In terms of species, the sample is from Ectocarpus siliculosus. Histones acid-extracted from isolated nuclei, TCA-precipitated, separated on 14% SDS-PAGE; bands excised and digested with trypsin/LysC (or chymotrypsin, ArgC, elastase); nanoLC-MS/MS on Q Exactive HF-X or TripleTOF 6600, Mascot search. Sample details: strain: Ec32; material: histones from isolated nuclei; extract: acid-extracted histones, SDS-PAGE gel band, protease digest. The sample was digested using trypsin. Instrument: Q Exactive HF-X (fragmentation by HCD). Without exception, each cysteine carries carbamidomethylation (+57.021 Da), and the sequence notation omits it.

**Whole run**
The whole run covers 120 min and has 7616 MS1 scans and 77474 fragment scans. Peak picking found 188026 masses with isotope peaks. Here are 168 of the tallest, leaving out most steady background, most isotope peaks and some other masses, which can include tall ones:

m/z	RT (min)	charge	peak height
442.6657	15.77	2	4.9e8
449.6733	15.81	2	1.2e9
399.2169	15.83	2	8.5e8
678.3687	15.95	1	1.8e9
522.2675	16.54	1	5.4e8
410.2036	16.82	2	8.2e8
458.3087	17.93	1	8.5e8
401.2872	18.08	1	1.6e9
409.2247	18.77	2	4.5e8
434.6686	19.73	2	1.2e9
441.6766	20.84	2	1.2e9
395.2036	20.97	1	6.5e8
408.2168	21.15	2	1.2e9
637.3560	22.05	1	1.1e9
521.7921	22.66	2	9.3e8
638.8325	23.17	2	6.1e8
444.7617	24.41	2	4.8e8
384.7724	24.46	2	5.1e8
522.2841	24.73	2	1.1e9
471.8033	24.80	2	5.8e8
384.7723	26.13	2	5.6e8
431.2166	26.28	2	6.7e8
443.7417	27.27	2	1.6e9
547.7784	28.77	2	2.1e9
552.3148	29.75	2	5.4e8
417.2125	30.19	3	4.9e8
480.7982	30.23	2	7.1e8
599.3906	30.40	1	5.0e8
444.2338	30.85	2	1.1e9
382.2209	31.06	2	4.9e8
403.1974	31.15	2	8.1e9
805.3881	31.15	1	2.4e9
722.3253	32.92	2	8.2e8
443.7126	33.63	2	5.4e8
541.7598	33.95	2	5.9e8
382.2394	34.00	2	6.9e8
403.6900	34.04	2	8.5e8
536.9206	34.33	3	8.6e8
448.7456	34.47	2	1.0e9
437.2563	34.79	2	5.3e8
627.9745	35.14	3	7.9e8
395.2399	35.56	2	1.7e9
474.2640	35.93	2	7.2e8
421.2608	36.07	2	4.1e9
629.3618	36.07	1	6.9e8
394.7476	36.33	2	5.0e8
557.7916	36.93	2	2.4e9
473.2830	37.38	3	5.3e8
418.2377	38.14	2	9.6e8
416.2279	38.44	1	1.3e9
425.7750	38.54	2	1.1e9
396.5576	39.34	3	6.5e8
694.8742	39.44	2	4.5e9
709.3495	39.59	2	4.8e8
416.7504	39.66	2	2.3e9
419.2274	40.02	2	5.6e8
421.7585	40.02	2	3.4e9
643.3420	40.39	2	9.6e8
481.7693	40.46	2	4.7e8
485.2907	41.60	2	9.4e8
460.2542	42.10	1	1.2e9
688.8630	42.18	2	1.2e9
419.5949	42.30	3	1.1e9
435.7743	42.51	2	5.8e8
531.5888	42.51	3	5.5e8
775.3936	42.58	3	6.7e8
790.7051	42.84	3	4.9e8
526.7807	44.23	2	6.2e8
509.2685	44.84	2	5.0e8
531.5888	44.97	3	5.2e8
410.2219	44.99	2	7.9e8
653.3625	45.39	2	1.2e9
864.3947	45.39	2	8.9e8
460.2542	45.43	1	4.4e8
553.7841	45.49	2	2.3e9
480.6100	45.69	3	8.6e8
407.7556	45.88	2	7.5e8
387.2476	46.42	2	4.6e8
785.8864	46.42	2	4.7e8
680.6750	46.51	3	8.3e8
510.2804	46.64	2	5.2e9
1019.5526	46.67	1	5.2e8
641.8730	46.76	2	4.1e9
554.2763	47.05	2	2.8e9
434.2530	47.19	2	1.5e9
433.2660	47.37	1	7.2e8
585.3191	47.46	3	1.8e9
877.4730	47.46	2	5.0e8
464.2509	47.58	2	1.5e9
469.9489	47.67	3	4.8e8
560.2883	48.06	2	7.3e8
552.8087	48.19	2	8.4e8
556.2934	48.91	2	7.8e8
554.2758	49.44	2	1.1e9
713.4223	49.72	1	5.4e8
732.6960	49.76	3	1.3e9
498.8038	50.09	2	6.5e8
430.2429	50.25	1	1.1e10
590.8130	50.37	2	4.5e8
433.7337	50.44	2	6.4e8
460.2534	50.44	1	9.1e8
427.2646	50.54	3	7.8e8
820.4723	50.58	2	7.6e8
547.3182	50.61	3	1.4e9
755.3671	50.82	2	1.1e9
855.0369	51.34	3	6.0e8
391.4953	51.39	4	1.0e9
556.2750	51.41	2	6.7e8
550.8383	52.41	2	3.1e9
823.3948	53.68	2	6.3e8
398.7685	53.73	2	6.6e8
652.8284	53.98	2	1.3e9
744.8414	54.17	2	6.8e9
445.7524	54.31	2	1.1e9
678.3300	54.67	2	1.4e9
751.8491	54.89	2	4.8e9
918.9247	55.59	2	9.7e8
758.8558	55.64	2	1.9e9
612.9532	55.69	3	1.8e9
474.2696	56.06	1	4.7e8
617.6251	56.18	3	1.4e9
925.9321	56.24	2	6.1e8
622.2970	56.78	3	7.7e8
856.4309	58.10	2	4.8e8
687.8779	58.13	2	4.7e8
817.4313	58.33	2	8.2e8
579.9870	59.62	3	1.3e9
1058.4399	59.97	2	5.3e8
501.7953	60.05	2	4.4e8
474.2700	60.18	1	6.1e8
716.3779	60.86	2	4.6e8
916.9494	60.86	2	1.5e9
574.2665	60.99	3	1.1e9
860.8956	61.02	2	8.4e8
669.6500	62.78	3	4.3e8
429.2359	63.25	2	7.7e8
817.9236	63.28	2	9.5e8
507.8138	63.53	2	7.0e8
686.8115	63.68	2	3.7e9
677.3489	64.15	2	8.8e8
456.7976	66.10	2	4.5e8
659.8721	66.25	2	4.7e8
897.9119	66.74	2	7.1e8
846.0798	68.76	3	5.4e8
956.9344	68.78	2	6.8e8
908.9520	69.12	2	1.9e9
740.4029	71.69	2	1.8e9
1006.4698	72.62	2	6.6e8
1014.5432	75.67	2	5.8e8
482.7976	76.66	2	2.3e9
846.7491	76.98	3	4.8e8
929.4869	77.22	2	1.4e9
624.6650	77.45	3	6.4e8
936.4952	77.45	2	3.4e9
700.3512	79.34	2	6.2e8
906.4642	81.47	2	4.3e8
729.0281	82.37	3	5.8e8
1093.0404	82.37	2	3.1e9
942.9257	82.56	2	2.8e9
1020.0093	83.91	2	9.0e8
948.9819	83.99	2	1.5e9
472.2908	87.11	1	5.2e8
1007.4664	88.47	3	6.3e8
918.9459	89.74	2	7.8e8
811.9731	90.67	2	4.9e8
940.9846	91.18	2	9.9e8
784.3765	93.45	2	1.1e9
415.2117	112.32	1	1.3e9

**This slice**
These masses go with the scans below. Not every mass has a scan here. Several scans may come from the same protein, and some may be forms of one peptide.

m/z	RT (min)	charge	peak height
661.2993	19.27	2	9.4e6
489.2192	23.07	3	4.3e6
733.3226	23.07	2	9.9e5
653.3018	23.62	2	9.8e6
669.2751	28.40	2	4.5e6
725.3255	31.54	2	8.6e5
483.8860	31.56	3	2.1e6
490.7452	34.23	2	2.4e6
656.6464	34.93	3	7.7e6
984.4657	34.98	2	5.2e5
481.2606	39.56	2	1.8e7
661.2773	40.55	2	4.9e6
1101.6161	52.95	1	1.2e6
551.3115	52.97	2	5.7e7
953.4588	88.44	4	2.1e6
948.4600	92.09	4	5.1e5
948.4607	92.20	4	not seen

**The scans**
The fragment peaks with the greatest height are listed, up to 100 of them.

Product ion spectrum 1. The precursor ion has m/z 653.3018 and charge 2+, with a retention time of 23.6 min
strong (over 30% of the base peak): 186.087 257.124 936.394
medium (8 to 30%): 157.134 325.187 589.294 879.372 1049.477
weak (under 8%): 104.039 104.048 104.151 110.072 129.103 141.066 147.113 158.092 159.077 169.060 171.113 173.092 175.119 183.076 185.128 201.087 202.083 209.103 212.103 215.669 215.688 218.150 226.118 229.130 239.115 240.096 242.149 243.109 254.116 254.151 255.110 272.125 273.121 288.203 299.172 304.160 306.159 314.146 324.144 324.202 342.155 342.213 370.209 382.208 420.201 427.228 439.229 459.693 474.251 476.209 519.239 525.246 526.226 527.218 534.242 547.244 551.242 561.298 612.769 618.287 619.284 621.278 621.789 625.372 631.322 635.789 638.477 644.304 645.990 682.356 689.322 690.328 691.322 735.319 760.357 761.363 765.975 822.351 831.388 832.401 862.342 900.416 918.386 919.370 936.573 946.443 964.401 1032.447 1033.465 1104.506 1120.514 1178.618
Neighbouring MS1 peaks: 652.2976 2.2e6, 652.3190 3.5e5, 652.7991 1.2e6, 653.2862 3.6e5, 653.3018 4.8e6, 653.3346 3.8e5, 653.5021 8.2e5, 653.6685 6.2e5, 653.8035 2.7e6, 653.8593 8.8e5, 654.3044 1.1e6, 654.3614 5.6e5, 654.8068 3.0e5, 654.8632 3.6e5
Rank 1: ANAIGGSNSNNMR (confidence 99%)
Source protein: Proteasome subunit alpha type (Esi_0003_0161, D7FW08)
Fragment matches: 157.134 (int. AI-CO), 158.092 (a2+), 169.060 (b2-NH3+), 171.113 (int. IG), 175.119 (y1+), 185.128 (int. AI), 186.087 (b2+), 202.083 (int. SN), 229.130 (a3+), 239.115 (b3-H2O+), 240.096 (b3-NH3+), 242.149 (int. AIG), 257.124 (b3+), 299.172 (int. NAI), 306.159 (y2+), 342.213 (a4+), 370.209 (b4+), 420.201 (y3+), 427.228 (b5+), 459.693 (y9-H2O++), 525.246 (y10++), 534.242 (y4+), 621.278 (y5+), 735.319 (y6+), 822.351 (y7+), 862.342 (y8-NH3+), 879.372 (y8+), 918.386 (y9-H2O+), 919.370 (y9-NH3+), 936.394 (y9+), 1032.447 (y10-NH3+), 1049.477 (y10+), 1120.514 (y11+)

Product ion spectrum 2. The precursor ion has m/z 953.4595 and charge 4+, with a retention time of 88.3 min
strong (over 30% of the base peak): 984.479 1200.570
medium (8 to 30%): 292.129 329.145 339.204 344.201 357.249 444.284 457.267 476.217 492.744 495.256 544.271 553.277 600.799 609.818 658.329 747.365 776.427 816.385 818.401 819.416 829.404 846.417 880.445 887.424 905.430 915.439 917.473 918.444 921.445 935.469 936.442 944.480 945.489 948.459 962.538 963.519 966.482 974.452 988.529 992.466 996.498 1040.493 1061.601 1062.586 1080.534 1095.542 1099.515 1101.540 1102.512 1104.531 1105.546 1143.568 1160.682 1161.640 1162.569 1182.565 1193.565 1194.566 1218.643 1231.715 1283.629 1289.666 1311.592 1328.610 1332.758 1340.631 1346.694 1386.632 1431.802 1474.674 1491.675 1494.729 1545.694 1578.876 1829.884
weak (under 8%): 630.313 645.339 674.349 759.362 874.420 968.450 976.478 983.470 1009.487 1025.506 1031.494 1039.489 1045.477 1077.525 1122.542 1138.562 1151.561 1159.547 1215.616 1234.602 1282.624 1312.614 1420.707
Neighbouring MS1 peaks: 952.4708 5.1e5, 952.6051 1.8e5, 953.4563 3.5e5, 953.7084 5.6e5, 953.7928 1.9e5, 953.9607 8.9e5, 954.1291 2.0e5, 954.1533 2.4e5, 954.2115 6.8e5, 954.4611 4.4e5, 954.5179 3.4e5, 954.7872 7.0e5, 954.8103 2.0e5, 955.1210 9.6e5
Rank 1: GGM[Oxidation]RPFGVSSILAGFSQDGTPQIYQTDPAGTYSAW[Trp->Kynurenin]K (confidence 80%) / GGMRP[Oxidation]FGVSSILAGFSQDGTPQIYQTDPAGTYSAW[Trp->Kynurenin]K (confidence 5%)
Source protein: Proteasome subunit alpha type (Esi_0003_0161, D7FW08)
Fragment matches (first sequence): 292.129 (int. YQ), 339.204 (int. PQI), 492.744 (y9++), 495.256 (y4+), 544.271 (b11-H2O++), 553.277 (b11++), 609.818 (b12++), 645.339 (b13++), 658.329 (y5+), 759.362 (y6+), 816.385 (y7+), 818.401 (b8+), 846.417 (b17-NH3++), 887.424 (y8+), 905.430 (b9+), 915.439 (y16++), 966.482 (y9-H2O+), 974.452 (b10-H2O+), 984.479 (y9+), 992.466 (b10+), 1031.494 (b21-NH3++), 1099.515 (y10+), 1105.546 (b11+), 1151.561 (b23-H2O++), 1159.547 (y21++), 1200.570 (y11+), 1218.643 (b12+), 1289.666 (b13+), 1311.592 (y12-NH3+), 1328.610 (y12+), 1346.694 (b14+), 1474.674 (y13-NH3+), 1491.675 (y13+), 1829.884 (y16+)

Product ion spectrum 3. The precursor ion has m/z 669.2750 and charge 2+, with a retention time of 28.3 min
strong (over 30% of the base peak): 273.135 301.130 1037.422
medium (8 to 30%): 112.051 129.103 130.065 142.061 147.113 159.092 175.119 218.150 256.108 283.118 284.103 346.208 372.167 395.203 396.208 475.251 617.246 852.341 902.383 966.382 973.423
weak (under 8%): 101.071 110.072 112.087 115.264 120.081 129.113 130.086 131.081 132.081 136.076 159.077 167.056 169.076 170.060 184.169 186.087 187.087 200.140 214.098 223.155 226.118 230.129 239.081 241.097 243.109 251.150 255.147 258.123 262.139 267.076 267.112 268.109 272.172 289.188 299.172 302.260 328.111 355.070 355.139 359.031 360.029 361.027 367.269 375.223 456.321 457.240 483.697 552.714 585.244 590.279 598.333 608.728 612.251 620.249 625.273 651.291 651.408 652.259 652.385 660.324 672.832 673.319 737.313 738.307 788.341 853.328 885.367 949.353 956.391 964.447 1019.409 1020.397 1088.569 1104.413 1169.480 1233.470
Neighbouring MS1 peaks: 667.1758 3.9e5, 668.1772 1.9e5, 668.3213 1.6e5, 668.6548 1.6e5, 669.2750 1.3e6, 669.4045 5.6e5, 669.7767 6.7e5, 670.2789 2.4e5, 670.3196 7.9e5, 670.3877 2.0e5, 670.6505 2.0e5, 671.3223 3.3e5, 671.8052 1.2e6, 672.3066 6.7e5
Rank 1: NWANDM[Oxidation]DEGAAK (confidence 99%)
Source protein: Proteasome subunit alpha type (Esi_0003_0161, D7FW08)
Fragment matches: 129.103 (y1-H2O+), 130.086 (y1-NH3+), 147.113 (y1+), 159.092 (W immonium), 186.087 (int. AN), 200.140 (y2-H2O+), 218.150 (y2+), 230.129 (int. WA-CO), 258.123 (int. WA), 273.135 (a2+), 283.118 (b2-H2O+), 284.103 (b2-NH3+), 289.188 (y3+), 301.130 (b2+), 346.208 (y4+), 355.139 (b3-NH3+), 372.167 (b3+), 457.240 (y5-H2O+), 475.251 (y5+), 483.697 (y9++), 590.279 (y6+), 612.251 (y11++), 673.319 (y7-CH4SO+), 737.313 (y7+), 788.341 (y8-CH4SO+), 852.341 (y8+), 902.383 (y9-CH4SO+), 949.353 (y9-NH3+), 966.382 (y9+), 973.423 (y10-CH4SO+), 1019.409 (y10-H2O+), 1020.397 (y10-NH3+), 1037.422 (y10+)

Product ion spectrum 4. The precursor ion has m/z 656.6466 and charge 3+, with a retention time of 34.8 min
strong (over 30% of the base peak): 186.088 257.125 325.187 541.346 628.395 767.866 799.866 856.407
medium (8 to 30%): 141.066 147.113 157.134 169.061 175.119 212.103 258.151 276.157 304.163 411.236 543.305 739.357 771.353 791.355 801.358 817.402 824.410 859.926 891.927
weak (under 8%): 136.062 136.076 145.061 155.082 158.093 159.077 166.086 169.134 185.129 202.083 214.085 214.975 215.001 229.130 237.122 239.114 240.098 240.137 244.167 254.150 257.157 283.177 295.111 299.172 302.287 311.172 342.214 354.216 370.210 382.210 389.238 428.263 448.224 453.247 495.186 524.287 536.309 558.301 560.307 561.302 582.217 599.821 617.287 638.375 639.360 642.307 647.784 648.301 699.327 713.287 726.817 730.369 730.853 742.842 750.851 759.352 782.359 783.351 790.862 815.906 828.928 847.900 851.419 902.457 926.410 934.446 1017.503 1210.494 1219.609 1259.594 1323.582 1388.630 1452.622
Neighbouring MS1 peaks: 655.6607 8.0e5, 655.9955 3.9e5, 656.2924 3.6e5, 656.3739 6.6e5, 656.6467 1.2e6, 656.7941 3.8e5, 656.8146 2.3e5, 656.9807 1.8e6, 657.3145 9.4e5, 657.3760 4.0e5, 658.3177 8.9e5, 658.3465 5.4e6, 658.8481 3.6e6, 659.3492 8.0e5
Relative to scan 1, the neutral mass is about 662.33 Da heavier. The peaks in common include that scan's b2+, b3+ and b4+. Shifted by that mass, divided by the ion's charge: that scan's y10++ to 856.407 (y15++ here).
Rank 1: ANAIGGSNSNNM[Oxidation]REFLEK (confidence 99%)
Source protein: Proteasome subunit alpha type (Esi_0003_0161, D7FW08)
Fragment matches: 145.061 (int. GS), 147.113 (y1+), 157.134 (int. AI-CO), 158.093 (a2+), 169.061 (b2-NH3+), 185.129 (int. AI), 186.088 (b2+), 202.083 (int. SN), 229.130 (a3+), 239.114 (b3-H2O+), 240.098 (b3-NH3+), 257.125 (b3+), 276.157 (y2+), 299.172 (int. NAI), 342.214 (a4+), 370.210 (b4+), 389.238 (y3+), 536.309 (y4+), 642.307 (y10++), 699.327 (y11++), 739.357 (y13-CH4SO++), 742.842 (y12++), 767.866 (y14-CH4SO++), 771.353 (y13++), 790.862 (y14-H2O++), 791.355 (y14-NH3++), 799.866 (y14++), 824.410 (y15-CH4SO++), 847.900 (y15-NH3++), 856.407 (y15++), 859.926 (y16-CH4SO++), 891.927 (y16++), 1219.609 (y10-CH4SO+)

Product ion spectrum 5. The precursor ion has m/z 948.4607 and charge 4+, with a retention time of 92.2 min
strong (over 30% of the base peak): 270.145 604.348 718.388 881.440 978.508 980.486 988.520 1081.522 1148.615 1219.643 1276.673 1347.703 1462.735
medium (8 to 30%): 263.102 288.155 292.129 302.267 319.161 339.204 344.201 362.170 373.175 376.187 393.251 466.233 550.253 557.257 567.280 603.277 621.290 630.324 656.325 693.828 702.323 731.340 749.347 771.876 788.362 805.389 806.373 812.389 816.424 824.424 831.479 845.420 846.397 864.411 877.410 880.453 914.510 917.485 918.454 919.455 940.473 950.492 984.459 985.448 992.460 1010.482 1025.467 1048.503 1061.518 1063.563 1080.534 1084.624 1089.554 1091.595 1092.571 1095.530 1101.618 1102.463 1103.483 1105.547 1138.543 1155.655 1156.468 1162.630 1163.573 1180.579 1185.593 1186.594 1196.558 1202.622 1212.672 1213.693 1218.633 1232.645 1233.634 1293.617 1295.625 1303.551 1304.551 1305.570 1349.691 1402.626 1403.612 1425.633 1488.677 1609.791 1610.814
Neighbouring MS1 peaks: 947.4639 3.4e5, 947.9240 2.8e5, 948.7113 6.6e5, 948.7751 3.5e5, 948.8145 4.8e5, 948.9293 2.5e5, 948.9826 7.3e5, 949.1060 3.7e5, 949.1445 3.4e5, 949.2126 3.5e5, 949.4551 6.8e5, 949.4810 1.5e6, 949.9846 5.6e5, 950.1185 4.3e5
Rank 1: GGMRPFGVSSILAGFSQDGTPQIYQTDPAGTYSAWK (confidence 60%)
Source protein: Proteasome subunit alpha type (Esi_0003_0161, D7FW08), if the peptide is right
Fragment matches: 812.389 (y7+), 980.486 (y9+), 992.460 (y18++), 1089.554 (b11+), 1095.530 (y10+), 1185.593 (b12-NH3+), 1186.594 (b12-NH3+ isotope), 1196.558 (y11+), 1202.622 (b12+)
Apparently also in the isolation window: SSIFDAGAGIM[Oxidation]LNPNFVK [z=2] - 288.155 (b3+), 393.251 (y3+), 550.253 (b5+), 604.348 (y5+), 621.290 (b6+), 718.388 (y6+), 749.347 (b8+), 806.373 (b9+), 919.455 (b10+), 978.508 (y8+), 1091.595 (y9+), 1148.615 (y10+), 1219.643 (y11+), 1276.673 (y12+), 1293.617 (b13+), 1347.703 (y13+), 1462.735 (y14+)

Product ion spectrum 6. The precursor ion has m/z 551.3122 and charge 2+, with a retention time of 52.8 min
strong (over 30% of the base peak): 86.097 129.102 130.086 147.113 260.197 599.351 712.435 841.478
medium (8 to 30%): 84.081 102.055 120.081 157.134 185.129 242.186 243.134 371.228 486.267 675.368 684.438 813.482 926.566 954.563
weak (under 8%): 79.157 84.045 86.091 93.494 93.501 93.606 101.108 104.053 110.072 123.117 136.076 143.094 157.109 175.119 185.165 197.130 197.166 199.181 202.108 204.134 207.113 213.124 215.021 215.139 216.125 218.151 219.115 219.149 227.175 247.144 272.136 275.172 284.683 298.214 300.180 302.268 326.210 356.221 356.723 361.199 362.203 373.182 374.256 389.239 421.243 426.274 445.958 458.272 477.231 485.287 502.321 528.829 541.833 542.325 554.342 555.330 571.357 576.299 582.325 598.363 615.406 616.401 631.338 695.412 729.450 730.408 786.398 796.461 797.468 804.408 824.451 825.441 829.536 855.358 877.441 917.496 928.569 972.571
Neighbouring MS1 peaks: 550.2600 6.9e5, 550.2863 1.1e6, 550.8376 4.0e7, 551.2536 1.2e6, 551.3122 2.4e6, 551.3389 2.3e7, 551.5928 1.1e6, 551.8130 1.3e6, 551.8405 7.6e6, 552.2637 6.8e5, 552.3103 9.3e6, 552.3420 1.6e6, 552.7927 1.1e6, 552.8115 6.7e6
Rank 1: ALLEVVDSGAK (confidence 99%)
Source protein: Proteasome subunit alpha type (Esi_0003_0161, D7FW08)
Fragment matches: 84.045 (E-H2O immonium), 84.081 (K-NH3 immonium), 86.097 (L/I immonium), 101.108 (K immonium), 102.055 (E immonium), 129.102 (y1-H2O+), 130.086 (y1-NH3+), 147.113 (y1+), 157.134 (a2+), 185.129 (b2+), 218.151 (y2+), 275.172 (y3+), 298.214 (b3+), 356.221 (int. LLE), 362.203 (y4+), 477.231 (y5+), 576.299 (y6+), 675.368 (y7+), 786.398 (y8-H2O+), 804.408 (y8+), 917.496 (y9+)
Apparently also in the isolation window: RDTLLLELK [z=2] - 260.197 (y2+), 272.136 (b2+), 373.182 (b3+), 389.239 (y3+), 486.267 (b4+), 502.321 (y4+), 599.351 (b5+), 615.406 (y5+), 712.435 (b6+), 829.536 (y7+), 841.478 (b7+), 954.563 (b8+)

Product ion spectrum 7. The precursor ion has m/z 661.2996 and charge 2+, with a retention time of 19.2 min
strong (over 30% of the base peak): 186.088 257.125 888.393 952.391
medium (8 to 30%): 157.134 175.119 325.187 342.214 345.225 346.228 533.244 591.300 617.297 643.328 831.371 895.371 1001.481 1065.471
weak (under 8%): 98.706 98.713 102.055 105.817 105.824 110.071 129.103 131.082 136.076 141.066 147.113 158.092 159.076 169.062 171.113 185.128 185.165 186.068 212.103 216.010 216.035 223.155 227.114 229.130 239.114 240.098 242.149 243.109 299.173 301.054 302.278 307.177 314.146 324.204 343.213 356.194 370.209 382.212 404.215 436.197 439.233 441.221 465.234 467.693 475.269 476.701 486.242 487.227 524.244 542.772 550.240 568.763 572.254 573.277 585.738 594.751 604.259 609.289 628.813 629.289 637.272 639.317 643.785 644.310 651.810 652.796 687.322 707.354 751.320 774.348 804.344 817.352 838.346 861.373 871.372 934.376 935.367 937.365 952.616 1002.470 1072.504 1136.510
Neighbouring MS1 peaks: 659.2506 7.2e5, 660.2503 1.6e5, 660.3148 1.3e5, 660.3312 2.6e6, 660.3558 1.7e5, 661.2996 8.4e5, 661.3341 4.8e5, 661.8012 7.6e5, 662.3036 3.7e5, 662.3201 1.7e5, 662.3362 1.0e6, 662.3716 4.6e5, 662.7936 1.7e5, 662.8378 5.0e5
Compared with scan 1, this peptide measures about 16.00 Da heavier. The peaks in common include scan 1's b2+, b3+, b4+ and y1+. Shifted by that mass: that scan's y3+ to 436.197, y4+ to 550.240, y5+ to 637.272, y6+ to 751.320, y7+ to 838.346.
Rank 1: ANAIGGSNSNNM[Oxidation]R (confidence 99%)
Source protein: Proteasome subunit alpha type (Esi_0003_0161, D7FW08)
Fragment matches: 157.134 (int. AI-CO), 158.092 (a2+), 169.062 (b2-NH3+), 171.113 (int. IG), 175.119 (y1+), 185.128 (int. AI), 186.088 (b2+), 229.130 (a3+), 239.114 (b3-H2O+), 240.098 (b3-NH3+), 242.149 (int. AIG), 257.125 (b3+), 299.173 (int. NAI), 342.214 (a4+), 356.194 (int. NAIG), 370.209 (b4+), 436.197 (y3+), 467.693 (y9-H2O++), 476.701 (y9++), 486.242 (y4-CH4SO+), 524.244 (y10-H2O++), 533.244 (y10++), 550.240 (y4+), 568.763 (y11++), 573.277 (y5-CH4SO+), 637.272 (y5+), 652.796 (precursor-NH3++), 687.322 (y6-CH4SO+), 751.320 (y6+), 774.348 (y7-CH4SO+), 831.371 (y8-CH4SO+), 838.346 (y7+), 888.393 (y9-CH4SO+), 895.371 (y8+), 934.376 (y9-H2O+), 935.367 (y9-NH3+), 952.391 (y9+), 1001.481 (y10-CH4SO+), 1065.471 (y10+), 1136.510 (y11+)

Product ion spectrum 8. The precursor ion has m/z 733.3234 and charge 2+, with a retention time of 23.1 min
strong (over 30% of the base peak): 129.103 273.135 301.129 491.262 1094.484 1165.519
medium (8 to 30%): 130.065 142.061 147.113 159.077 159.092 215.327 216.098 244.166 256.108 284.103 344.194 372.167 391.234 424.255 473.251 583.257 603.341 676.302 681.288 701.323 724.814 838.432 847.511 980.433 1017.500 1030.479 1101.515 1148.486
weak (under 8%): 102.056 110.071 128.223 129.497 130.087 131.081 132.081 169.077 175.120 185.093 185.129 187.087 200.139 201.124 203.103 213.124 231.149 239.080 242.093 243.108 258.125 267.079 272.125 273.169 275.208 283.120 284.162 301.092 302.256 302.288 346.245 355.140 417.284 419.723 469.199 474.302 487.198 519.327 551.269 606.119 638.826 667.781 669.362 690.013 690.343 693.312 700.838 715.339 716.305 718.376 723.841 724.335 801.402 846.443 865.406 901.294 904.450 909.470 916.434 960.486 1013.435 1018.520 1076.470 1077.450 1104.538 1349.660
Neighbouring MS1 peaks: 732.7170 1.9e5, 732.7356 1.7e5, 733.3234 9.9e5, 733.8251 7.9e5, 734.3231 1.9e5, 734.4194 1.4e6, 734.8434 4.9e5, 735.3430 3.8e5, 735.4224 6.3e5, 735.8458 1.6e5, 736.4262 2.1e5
Compared with scan 3, the neutral mass is about 128.10 Da heavier. The peaks in common include scan 3's b2+, b3+ and y1+. Moved by the same mass: scan 3's y2+ to 346.245 (y3+ here), y3+ to 417.284 (y4+ here), y4+ to 474.302 (y5+ here), y5+ to 603.341 (y6+ here), y6+ to 718.376 (y7+ here).
Rank 1: NWANDM[Oxidation]DEGAAKK (confidence 99%)
Source protein: Proteasome subunit alpha type (Esi_0003_0161, D7FW08)
Fragment matches: 102.056 (E immonium), 129.103 (y1-H2O+), 130.087 (y1-NH3+), 147.113 (y1+), 159.092 (W immonium), 200.139 (int. AK), 258.125 (int. WA), 273.135 (a2+), 275.208 (y2+), 283.120 (b2-H2O+), 284.103 (b2-NH3+), 301.129 (b2+), 346.245 (y3+), 355.140 (b3-NH3+), 372.167 (b3+), 417.284 (y4+), 474.302 (y5+), 583.257 (y11++), 603.341 (y6+), 667.781 (y12-NH3++), 676.302 (y12++), 701.323 (precursor-CH4SO++), 718.376 (y7+), 724.814 (precursor-NH3++), 865.406 (y8+), 916.434 (y9-CH4SO+), 980.433 (y9+), 1030.479 (y10-CH4SO+), 1076.470 (y10-H2O+), 1077.450 (y10-NH3+), 1094.484 (y10+), 1101.515 (y11-CH4SO+), 1148.486 (y11-NH3+), 1165.519 (y11+)

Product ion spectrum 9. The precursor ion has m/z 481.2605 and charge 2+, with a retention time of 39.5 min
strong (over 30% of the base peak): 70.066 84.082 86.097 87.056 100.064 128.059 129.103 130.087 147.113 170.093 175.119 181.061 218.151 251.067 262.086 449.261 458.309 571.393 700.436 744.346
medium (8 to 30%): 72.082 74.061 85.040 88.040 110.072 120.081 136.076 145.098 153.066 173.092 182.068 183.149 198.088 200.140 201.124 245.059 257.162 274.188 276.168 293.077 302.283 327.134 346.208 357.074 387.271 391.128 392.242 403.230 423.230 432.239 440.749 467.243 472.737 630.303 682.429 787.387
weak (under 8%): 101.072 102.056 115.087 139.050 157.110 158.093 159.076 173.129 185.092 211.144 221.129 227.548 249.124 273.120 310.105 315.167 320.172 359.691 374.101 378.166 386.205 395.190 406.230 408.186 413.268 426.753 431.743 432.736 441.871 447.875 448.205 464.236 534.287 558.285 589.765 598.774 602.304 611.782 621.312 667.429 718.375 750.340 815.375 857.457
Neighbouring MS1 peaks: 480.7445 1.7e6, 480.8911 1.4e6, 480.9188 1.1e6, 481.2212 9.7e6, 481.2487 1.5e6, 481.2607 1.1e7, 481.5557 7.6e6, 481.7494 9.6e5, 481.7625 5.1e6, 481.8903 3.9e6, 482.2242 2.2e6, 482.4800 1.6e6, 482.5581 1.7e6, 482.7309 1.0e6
Rank 1: NM[Oxidation]EIAIVR (confidence 99%)
Source protein: Proteasome subunit alpha type (Esi_0003_0161, D7FW08)
Fragment matches: 72.082 (V immonium), 86.097 (L/I immonium), 87.056 (a1+), 102.056 (E immonium), 157.110 (y1-H2O+), 158.093 (y1-NH3+), 175.119 (y1+), 198.088 (b2-CH4SO+), 245.059 (b2-NH3+), 257.162 (y2-NH3+), 262.086 (b2+), 274.188 (y2+), 374.101 (b3-NH3+), 387.271 (y3+), 391.128 (b3+), 449.261 (precursor-CH4SO++), 458.309 (y4+), 571.393 (y5+), 682.429 (y6-H2O+), 700.436 (y6+)

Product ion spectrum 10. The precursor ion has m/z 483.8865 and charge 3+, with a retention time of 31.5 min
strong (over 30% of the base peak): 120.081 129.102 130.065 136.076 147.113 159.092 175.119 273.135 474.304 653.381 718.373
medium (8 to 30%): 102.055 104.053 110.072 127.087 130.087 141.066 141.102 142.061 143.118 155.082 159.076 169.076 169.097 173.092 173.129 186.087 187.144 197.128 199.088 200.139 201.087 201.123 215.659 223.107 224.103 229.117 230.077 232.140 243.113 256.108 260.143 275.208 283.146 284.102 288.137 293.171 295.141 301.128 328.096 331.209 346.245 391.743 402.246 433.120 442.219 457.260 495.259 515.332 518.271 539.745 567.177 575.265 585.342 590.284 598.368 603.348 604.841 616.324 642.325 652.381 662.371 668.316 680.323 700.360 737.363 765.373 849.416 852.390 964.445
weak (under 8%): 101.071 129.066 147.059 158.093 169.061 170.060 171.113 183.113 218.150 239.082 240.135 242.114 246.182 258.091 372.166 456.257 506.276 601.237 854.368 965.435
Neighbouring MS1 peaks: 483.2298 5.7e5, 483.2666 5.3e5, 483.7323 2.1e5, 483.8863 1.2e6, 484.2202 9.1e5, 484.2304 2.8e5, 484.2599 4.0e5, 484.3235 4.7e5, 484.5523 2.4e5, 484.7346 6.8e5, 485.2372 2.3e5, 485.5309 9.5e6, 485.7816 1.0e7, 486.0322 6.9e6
Against scan 8, this peptide measures about 15.99 Da lighter. Recurring here: scan 8's b2+, b3+, y1+, y2+, y3+, y5+, y6+ and y7+. Shifted by that mass, divided by the ion's charge: that scan's y8+ to 849.416, y9+ to 964.445, y11++ to 575.265.
Rank 1: NWANDMDEGAAKK (confidence 99%)
Source protein: Proteasome subunit alpha type (Esi_0003_0161, D7FW08)
Fragment matches: 102.055 (E immonium), 104.053 (M immonium), 129.102 (y1-H2O+), 130.087 (y1-NH3+), 147.113 (y1+), 159.092 (W immonium), 273.135 (a2+), 275.208 (y2+), 284.102 (b2-NH3+), 293.171 (y6-H2O++), 301.128 (b2+), 346.245 (y3+), 372.166 (b3+), 474.304 (y5+), 539.745 (y10++), 575.265 (y11++), 585.342 (y6-H2O+), 601.237 (b5+), 603.348 (y6+), 700.360 (y7-H2O+), 718.373 (y7+), 849.416 (y8+), 964.445 (y9+)

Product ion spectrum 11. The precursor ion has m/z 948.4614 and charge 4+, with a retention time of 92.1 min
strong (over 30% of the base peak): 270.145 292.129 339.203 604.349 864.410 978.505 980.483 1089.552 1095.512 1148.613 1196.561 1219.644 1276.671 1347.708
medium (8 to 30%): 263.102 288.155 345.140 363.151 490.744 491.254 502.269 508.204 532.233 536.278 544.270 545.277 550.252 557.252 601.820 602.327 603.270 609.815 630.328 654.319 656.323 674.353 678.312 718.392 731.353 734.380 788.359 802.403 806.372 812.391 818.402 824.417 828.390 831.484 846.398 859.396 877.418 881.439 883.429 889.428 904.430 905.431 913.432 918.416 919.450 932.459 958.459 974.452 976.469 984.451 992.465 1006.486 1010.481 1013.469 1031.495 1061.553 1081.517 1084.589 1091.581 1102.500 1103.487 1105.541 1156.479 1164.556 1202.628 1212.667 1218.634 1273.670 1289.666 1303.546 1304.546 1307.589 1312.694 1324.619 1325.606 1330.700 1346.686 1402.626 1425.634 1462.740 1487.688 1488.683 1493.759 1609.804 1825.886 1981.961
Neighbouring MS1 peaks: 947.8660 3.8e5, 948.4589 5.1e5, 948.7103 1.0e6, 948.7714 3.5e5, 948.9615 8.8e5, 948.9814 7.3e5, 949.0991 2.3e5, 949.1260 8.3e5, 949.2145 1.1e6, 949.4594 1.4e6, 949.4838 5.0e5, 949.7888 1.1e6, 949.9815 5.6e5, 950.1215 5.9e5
Rank 1: GGMRPFGVSSILAGFSQDGTPQIYQTDPAGTYSAWK (confidence 99%)
Source protein: Proteasome subunit alpha type (Esi_0003_0161, D7FW08)
Fragment matches: 292.129 (int. GFS), 339.203 (int. PQI), 345.140 (int. QTD), 490.744 (y9++), 491.254 (y4+), 502.269 (int. PQIY), 508.204 (int. YQTD), 536.278 (b11-H2O++), 545.277 (b11++), 601.820 (b12++), 602.327 (b12++ isotope), 630.328 (int. PQIYQ), 654.319 (y5+), 802.403 (b8+), 812.391 (y7+), 883.429 (y8+), 889.428 (b9+), 904.430 (b18++), 913.432 (y16++), 958.459 (b10-H2O+), 976.469 (b10+), 980.483 (y9+), 992.465 (y18++), 1061.553 (a11+), 1089.552 (b11+), 1095.512 (y10+), 1196.561 (y11+), 1202.628 (b12+), 1273.670 (b13+), 1307.589 (y12-NH3+), 1312.694 (b14-H2O+), 1324.619 (y12+), 1330.700 (b14+), 1487.688 (y13+), 1488.683 (y13+ isotope), 1825.886 (y16+)
Apparently also in the isolation window: SSIFDAGAGIM[Oxidation]LNPNFVK [z=2] - 288.155 (b3+), 550.252 (b5+), 678.312 (b7+), 718.392 (y6+), 806.372 (b9+), 919.450 (b10+), 978.505 (y8+), 1148.613 (y10+), 1219.644 (y11+), 1276.671 (y12+), 1347.708 (y13+), 1462.740 (y14+), 1609.804 (y15+)

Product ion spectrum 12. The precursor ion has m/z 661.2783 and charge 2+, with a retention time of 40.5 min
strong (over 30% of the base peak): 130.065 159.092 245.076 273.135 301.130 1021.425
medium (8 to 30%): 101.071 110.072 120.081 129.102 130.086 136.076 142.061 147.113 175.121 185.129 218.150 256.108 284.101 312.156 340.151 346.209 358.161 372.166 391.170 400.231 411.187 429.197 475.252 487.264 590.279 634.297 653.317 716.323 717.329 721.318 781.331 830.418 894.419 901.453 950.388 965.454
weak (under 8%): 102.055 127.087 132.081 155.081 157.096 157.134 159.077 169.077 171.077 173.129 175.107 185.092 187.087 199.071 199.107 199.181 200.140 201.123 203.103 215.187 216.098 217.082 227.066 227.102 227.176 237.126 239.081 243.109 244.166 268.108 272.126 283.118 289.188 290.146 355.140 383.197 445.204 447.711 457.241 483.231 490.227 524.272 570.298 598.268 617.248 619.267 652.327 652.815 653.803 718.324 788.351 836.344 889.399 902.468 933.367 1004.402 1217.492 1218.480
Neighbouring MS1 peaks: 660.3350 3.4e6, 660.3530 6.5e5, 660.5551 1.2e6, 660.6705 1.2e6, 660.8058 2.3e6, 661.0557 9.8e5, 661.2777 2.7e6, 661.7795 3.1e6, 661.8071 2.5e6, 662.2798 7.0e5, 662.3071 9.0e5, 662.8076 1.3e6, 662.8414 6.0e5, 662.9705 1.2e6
Against scan 3, this peptide measures about 15.99 Da lighter. The peaks in common include that scan's b2+, b3+, y1+, y2+, y3+, y4+, y5+ and y6+. Moved by the same mass: scan 3's y7+ to 721.318, y8+ to 836.344, y9+ to 950.388, y10+ to 1021.425.
Rank 1: NWANDMDEGAAK (confidence 99%)
Source protein: Proteasome subunit alpha type (Esi_0003_0161, D7FW08)
Fragment matches: 102.055 (E immonium), 129.102 (y1-H2O+), 130.086 (y1-NH3+), 147.113 (y1+), 159.092 (W immonium), 200.140 (y2-H2O+), 201.123 (y2-NH3+), 218.150 (y2+), 273.135 (a2+), 283.118 (b2-H2O+), 284.101 (b2-NH3+), 289.188 (y3+), 301.130 (b2+), 346.209 (y4+), 355.140 (b3-NH3+), 372.166 (b3+), 457.241 (y5-H2O+), 475.252 (y5+), 590.279 (y6+), 721.318 (y7+), 836.344 (y8+), 933.367 (y9-NH3+), 950.388 (y9+), 1004.402 (y10-NH3+), 1021.425 (y10+)
Apparently also in the isolation window: EDIALM[Oxidation]M[Oxidation]SPGAR [z=2] - 175.121 (y1+), 245.076 (b2+), 358.161 (b3+), 400.231 (y4+), 429.197 (b4+), 487.264 (y5+), 634.297 (y6+), 781.331 (y7+), 894.419 (y8+), 965.454 (y9+)

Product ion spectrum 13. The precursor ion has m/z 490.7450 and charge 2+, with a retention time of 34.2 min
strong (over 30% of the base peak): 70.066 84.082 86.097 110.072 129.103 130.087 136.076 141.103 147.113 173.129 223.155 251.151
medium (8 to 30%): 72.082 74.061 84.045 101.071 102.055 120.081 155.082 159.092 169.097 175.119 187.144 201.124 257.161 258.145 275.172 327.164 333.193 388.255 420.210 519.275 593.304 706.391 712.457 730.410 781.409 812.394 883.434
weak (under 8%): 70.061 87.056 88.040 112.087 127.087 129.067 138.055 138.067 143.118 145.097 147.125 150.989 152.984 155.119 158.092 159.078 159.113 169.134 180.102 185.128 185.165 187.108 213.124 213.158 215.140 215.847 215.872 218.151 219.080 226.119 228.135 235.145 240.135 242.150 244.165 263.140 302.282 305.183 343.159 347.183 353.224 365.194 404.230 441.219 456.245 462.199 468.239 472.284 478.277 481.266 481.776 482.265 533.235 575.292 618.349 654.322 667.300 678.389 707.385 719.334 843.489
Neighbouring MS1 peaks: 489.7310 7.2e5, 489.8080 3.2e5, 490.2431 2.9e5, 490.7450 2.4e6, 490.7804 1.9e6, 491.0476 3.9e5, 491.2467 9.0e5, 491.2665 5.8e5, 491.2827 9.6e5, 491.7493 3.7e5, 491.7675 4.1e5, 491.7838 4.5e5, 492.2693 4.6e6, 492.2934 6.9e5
Compared with scan 11, the neutral mass is about 2810.34 Da lighter. Recurring here: that scan's y5+, y7+ and y8+.
Rank 1: PAGTYSAWK (confidence 99%)
Source protein: Proteasome subunit alpha type (Esi_0003_0161, D7FW08)
Fragment matches: 70.066 (P immonium), 74.061 (T immonium), 84.082 (K-NH3 immonium), 129.103 (y1-H2O+), 130.087 (y1-NH3+), 136.076 (Y immonium), 141.103 (a2+), 147.113 (y1+), 159.092 (W immonium), 169.097 (b2+), 226.119 (b3+), 327.164 (b4+), 333.193 (y2+), 404.230 (y3+), 654.322 (y5+), 812.394 (y7+), 883.434 (y8+)

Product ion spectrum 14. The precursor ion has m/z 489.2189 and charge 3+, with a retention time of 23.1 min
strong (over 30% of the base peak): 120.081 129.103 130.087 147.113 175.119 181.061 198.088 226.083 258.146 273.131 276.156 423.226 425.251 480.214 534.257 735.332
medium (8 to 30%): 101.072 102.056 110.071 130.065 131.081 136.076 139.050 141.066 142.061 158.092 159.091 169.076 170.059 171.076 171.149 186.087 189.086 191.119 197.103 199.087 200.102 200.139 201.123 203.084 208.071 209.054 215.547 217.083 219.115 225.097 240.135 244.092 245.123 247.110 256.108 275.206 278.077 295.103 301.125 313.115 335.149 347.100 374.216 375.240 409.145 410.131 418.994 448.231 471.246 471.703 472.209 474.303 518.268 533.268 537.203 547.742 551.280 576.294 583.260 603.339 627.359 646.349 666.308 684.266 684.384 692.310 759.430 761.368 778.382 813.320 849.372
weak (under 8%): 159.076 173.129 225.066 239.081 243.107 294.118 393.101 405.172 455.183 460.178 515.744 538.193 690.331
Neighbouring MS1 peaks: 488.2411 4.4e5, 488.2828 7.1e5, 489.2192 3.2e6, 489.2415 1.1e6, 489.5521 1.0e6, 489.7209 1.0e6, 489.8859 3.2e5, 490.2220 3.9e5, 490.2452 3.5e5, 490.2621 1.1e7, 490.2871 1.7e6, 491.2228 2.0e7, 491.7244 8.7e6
The same neutral mass as scan 8, at another charge and at about the same time. The peaks in common include scan 8's b2+, y1+, y2+, y5+, y6+ and y11++.
Rank 1: NWANDM[Oxidation]DEGAAKK (confidence 90%)
Source protein: Proteasome subunit alpha type (Esi_0003_0161, D7FW08)
Fragment matches: 102.056 (E immonium), 129.103 (y1-H2O+), 130.087 (y1-NH3+), 147.113 (y1+), 159.091 (W immonium), 273.131 (a2+), 275.206 (y2+), 301.125 (b2+), 474.303 (y5+), 515.744 (y10-CH4SO++), 547.742 (y10++), 583.260 (y11++), 603.339 (y6+)

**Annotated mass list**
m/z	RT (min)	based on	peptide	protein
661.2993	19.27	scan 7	ANAIGGSNSNNM[Oxidation]R	Proteasome subunit alpha type (D7FW08)
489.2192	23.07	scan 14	NWANDM[Oxidation]DEGAAKK	Proteasome subunit alpha type (D7FW08)
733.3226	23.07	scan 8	NWANDM[Oxidation]DEGAAKK	Proteasome subunit alpha type (D7FW08)
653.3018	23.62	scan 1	ANAIGGSNSNNMR	Proteasome subunit alpha type (D7FW08)
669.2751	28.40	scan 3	NWANDM[Oxidation]DEGAAK	Proteasome subunit alpha type (D7FW08)
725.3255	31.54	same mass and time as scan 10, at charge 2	NWANDMDEGAAKK	Proteasome subunit alpha type (D7FW08)
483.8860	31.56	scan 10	NWANDMDEGAAKK	Proteasome subunit alpha type (D7FW08)
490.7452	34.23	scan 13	PAGTYSAWK	Proteasome subunit alpha type (D7FW08)
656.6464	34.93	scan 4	ANAIGGSNSNNM[Oxidation]REFLEK	Proteasome subunit alpha type (D7FW08)
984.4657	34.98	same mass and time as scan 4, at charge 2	ANAIGGSNSNNM[Oxidation]REFLEK	Proteasome subunit alpha type (D7FW08)
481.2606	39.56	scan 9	NM[Oxidation]EIAIVR	Proteasome subunit alpha type (D7FW08)
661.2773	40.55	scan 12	NWANDMDEGAAK	Proteasome subunit alpha type (D7FW08)
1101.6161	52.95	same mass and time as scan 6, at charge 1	ALLEVVDSGAK	Proteasome subunit alpha type (D7FW08)
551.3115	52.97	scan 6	ALLEVVDSGAK	Proteasome subunit alpha type (D7FW08)
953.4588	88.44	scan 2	GGM[Oxidation]RPFGVSSILAGFSQDGTPQIYQTDPAGTYSAW[Trp->Kynurenin]K (site uncertain)	Proteasome subunit alpha type (D7FW08)
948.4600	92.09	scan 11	GGMRPFGVSSILAGFSQDGTPQIYQTDPAGTYSAWK	Proteasome subunit alpha type (D7FW08)
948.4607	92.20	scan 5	GGMRPFGVSSILAGFSQDGTPQIYQTDPAGTYSAWK (uncertain)	Proteasome subunit alpha type (D7FW08), if the peptide is right

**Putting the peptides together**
- Scans 1, 2, 3, 4, 6, 7, 8, 9, 10, 11, 12, 13 and 14: 8 peptides of Proteasome subunit alpha type (Esi_0003_0161, D7FW08). These scans cover residues 124-190 and 195-213 of its 251 residues. Scan 5 may belong here too.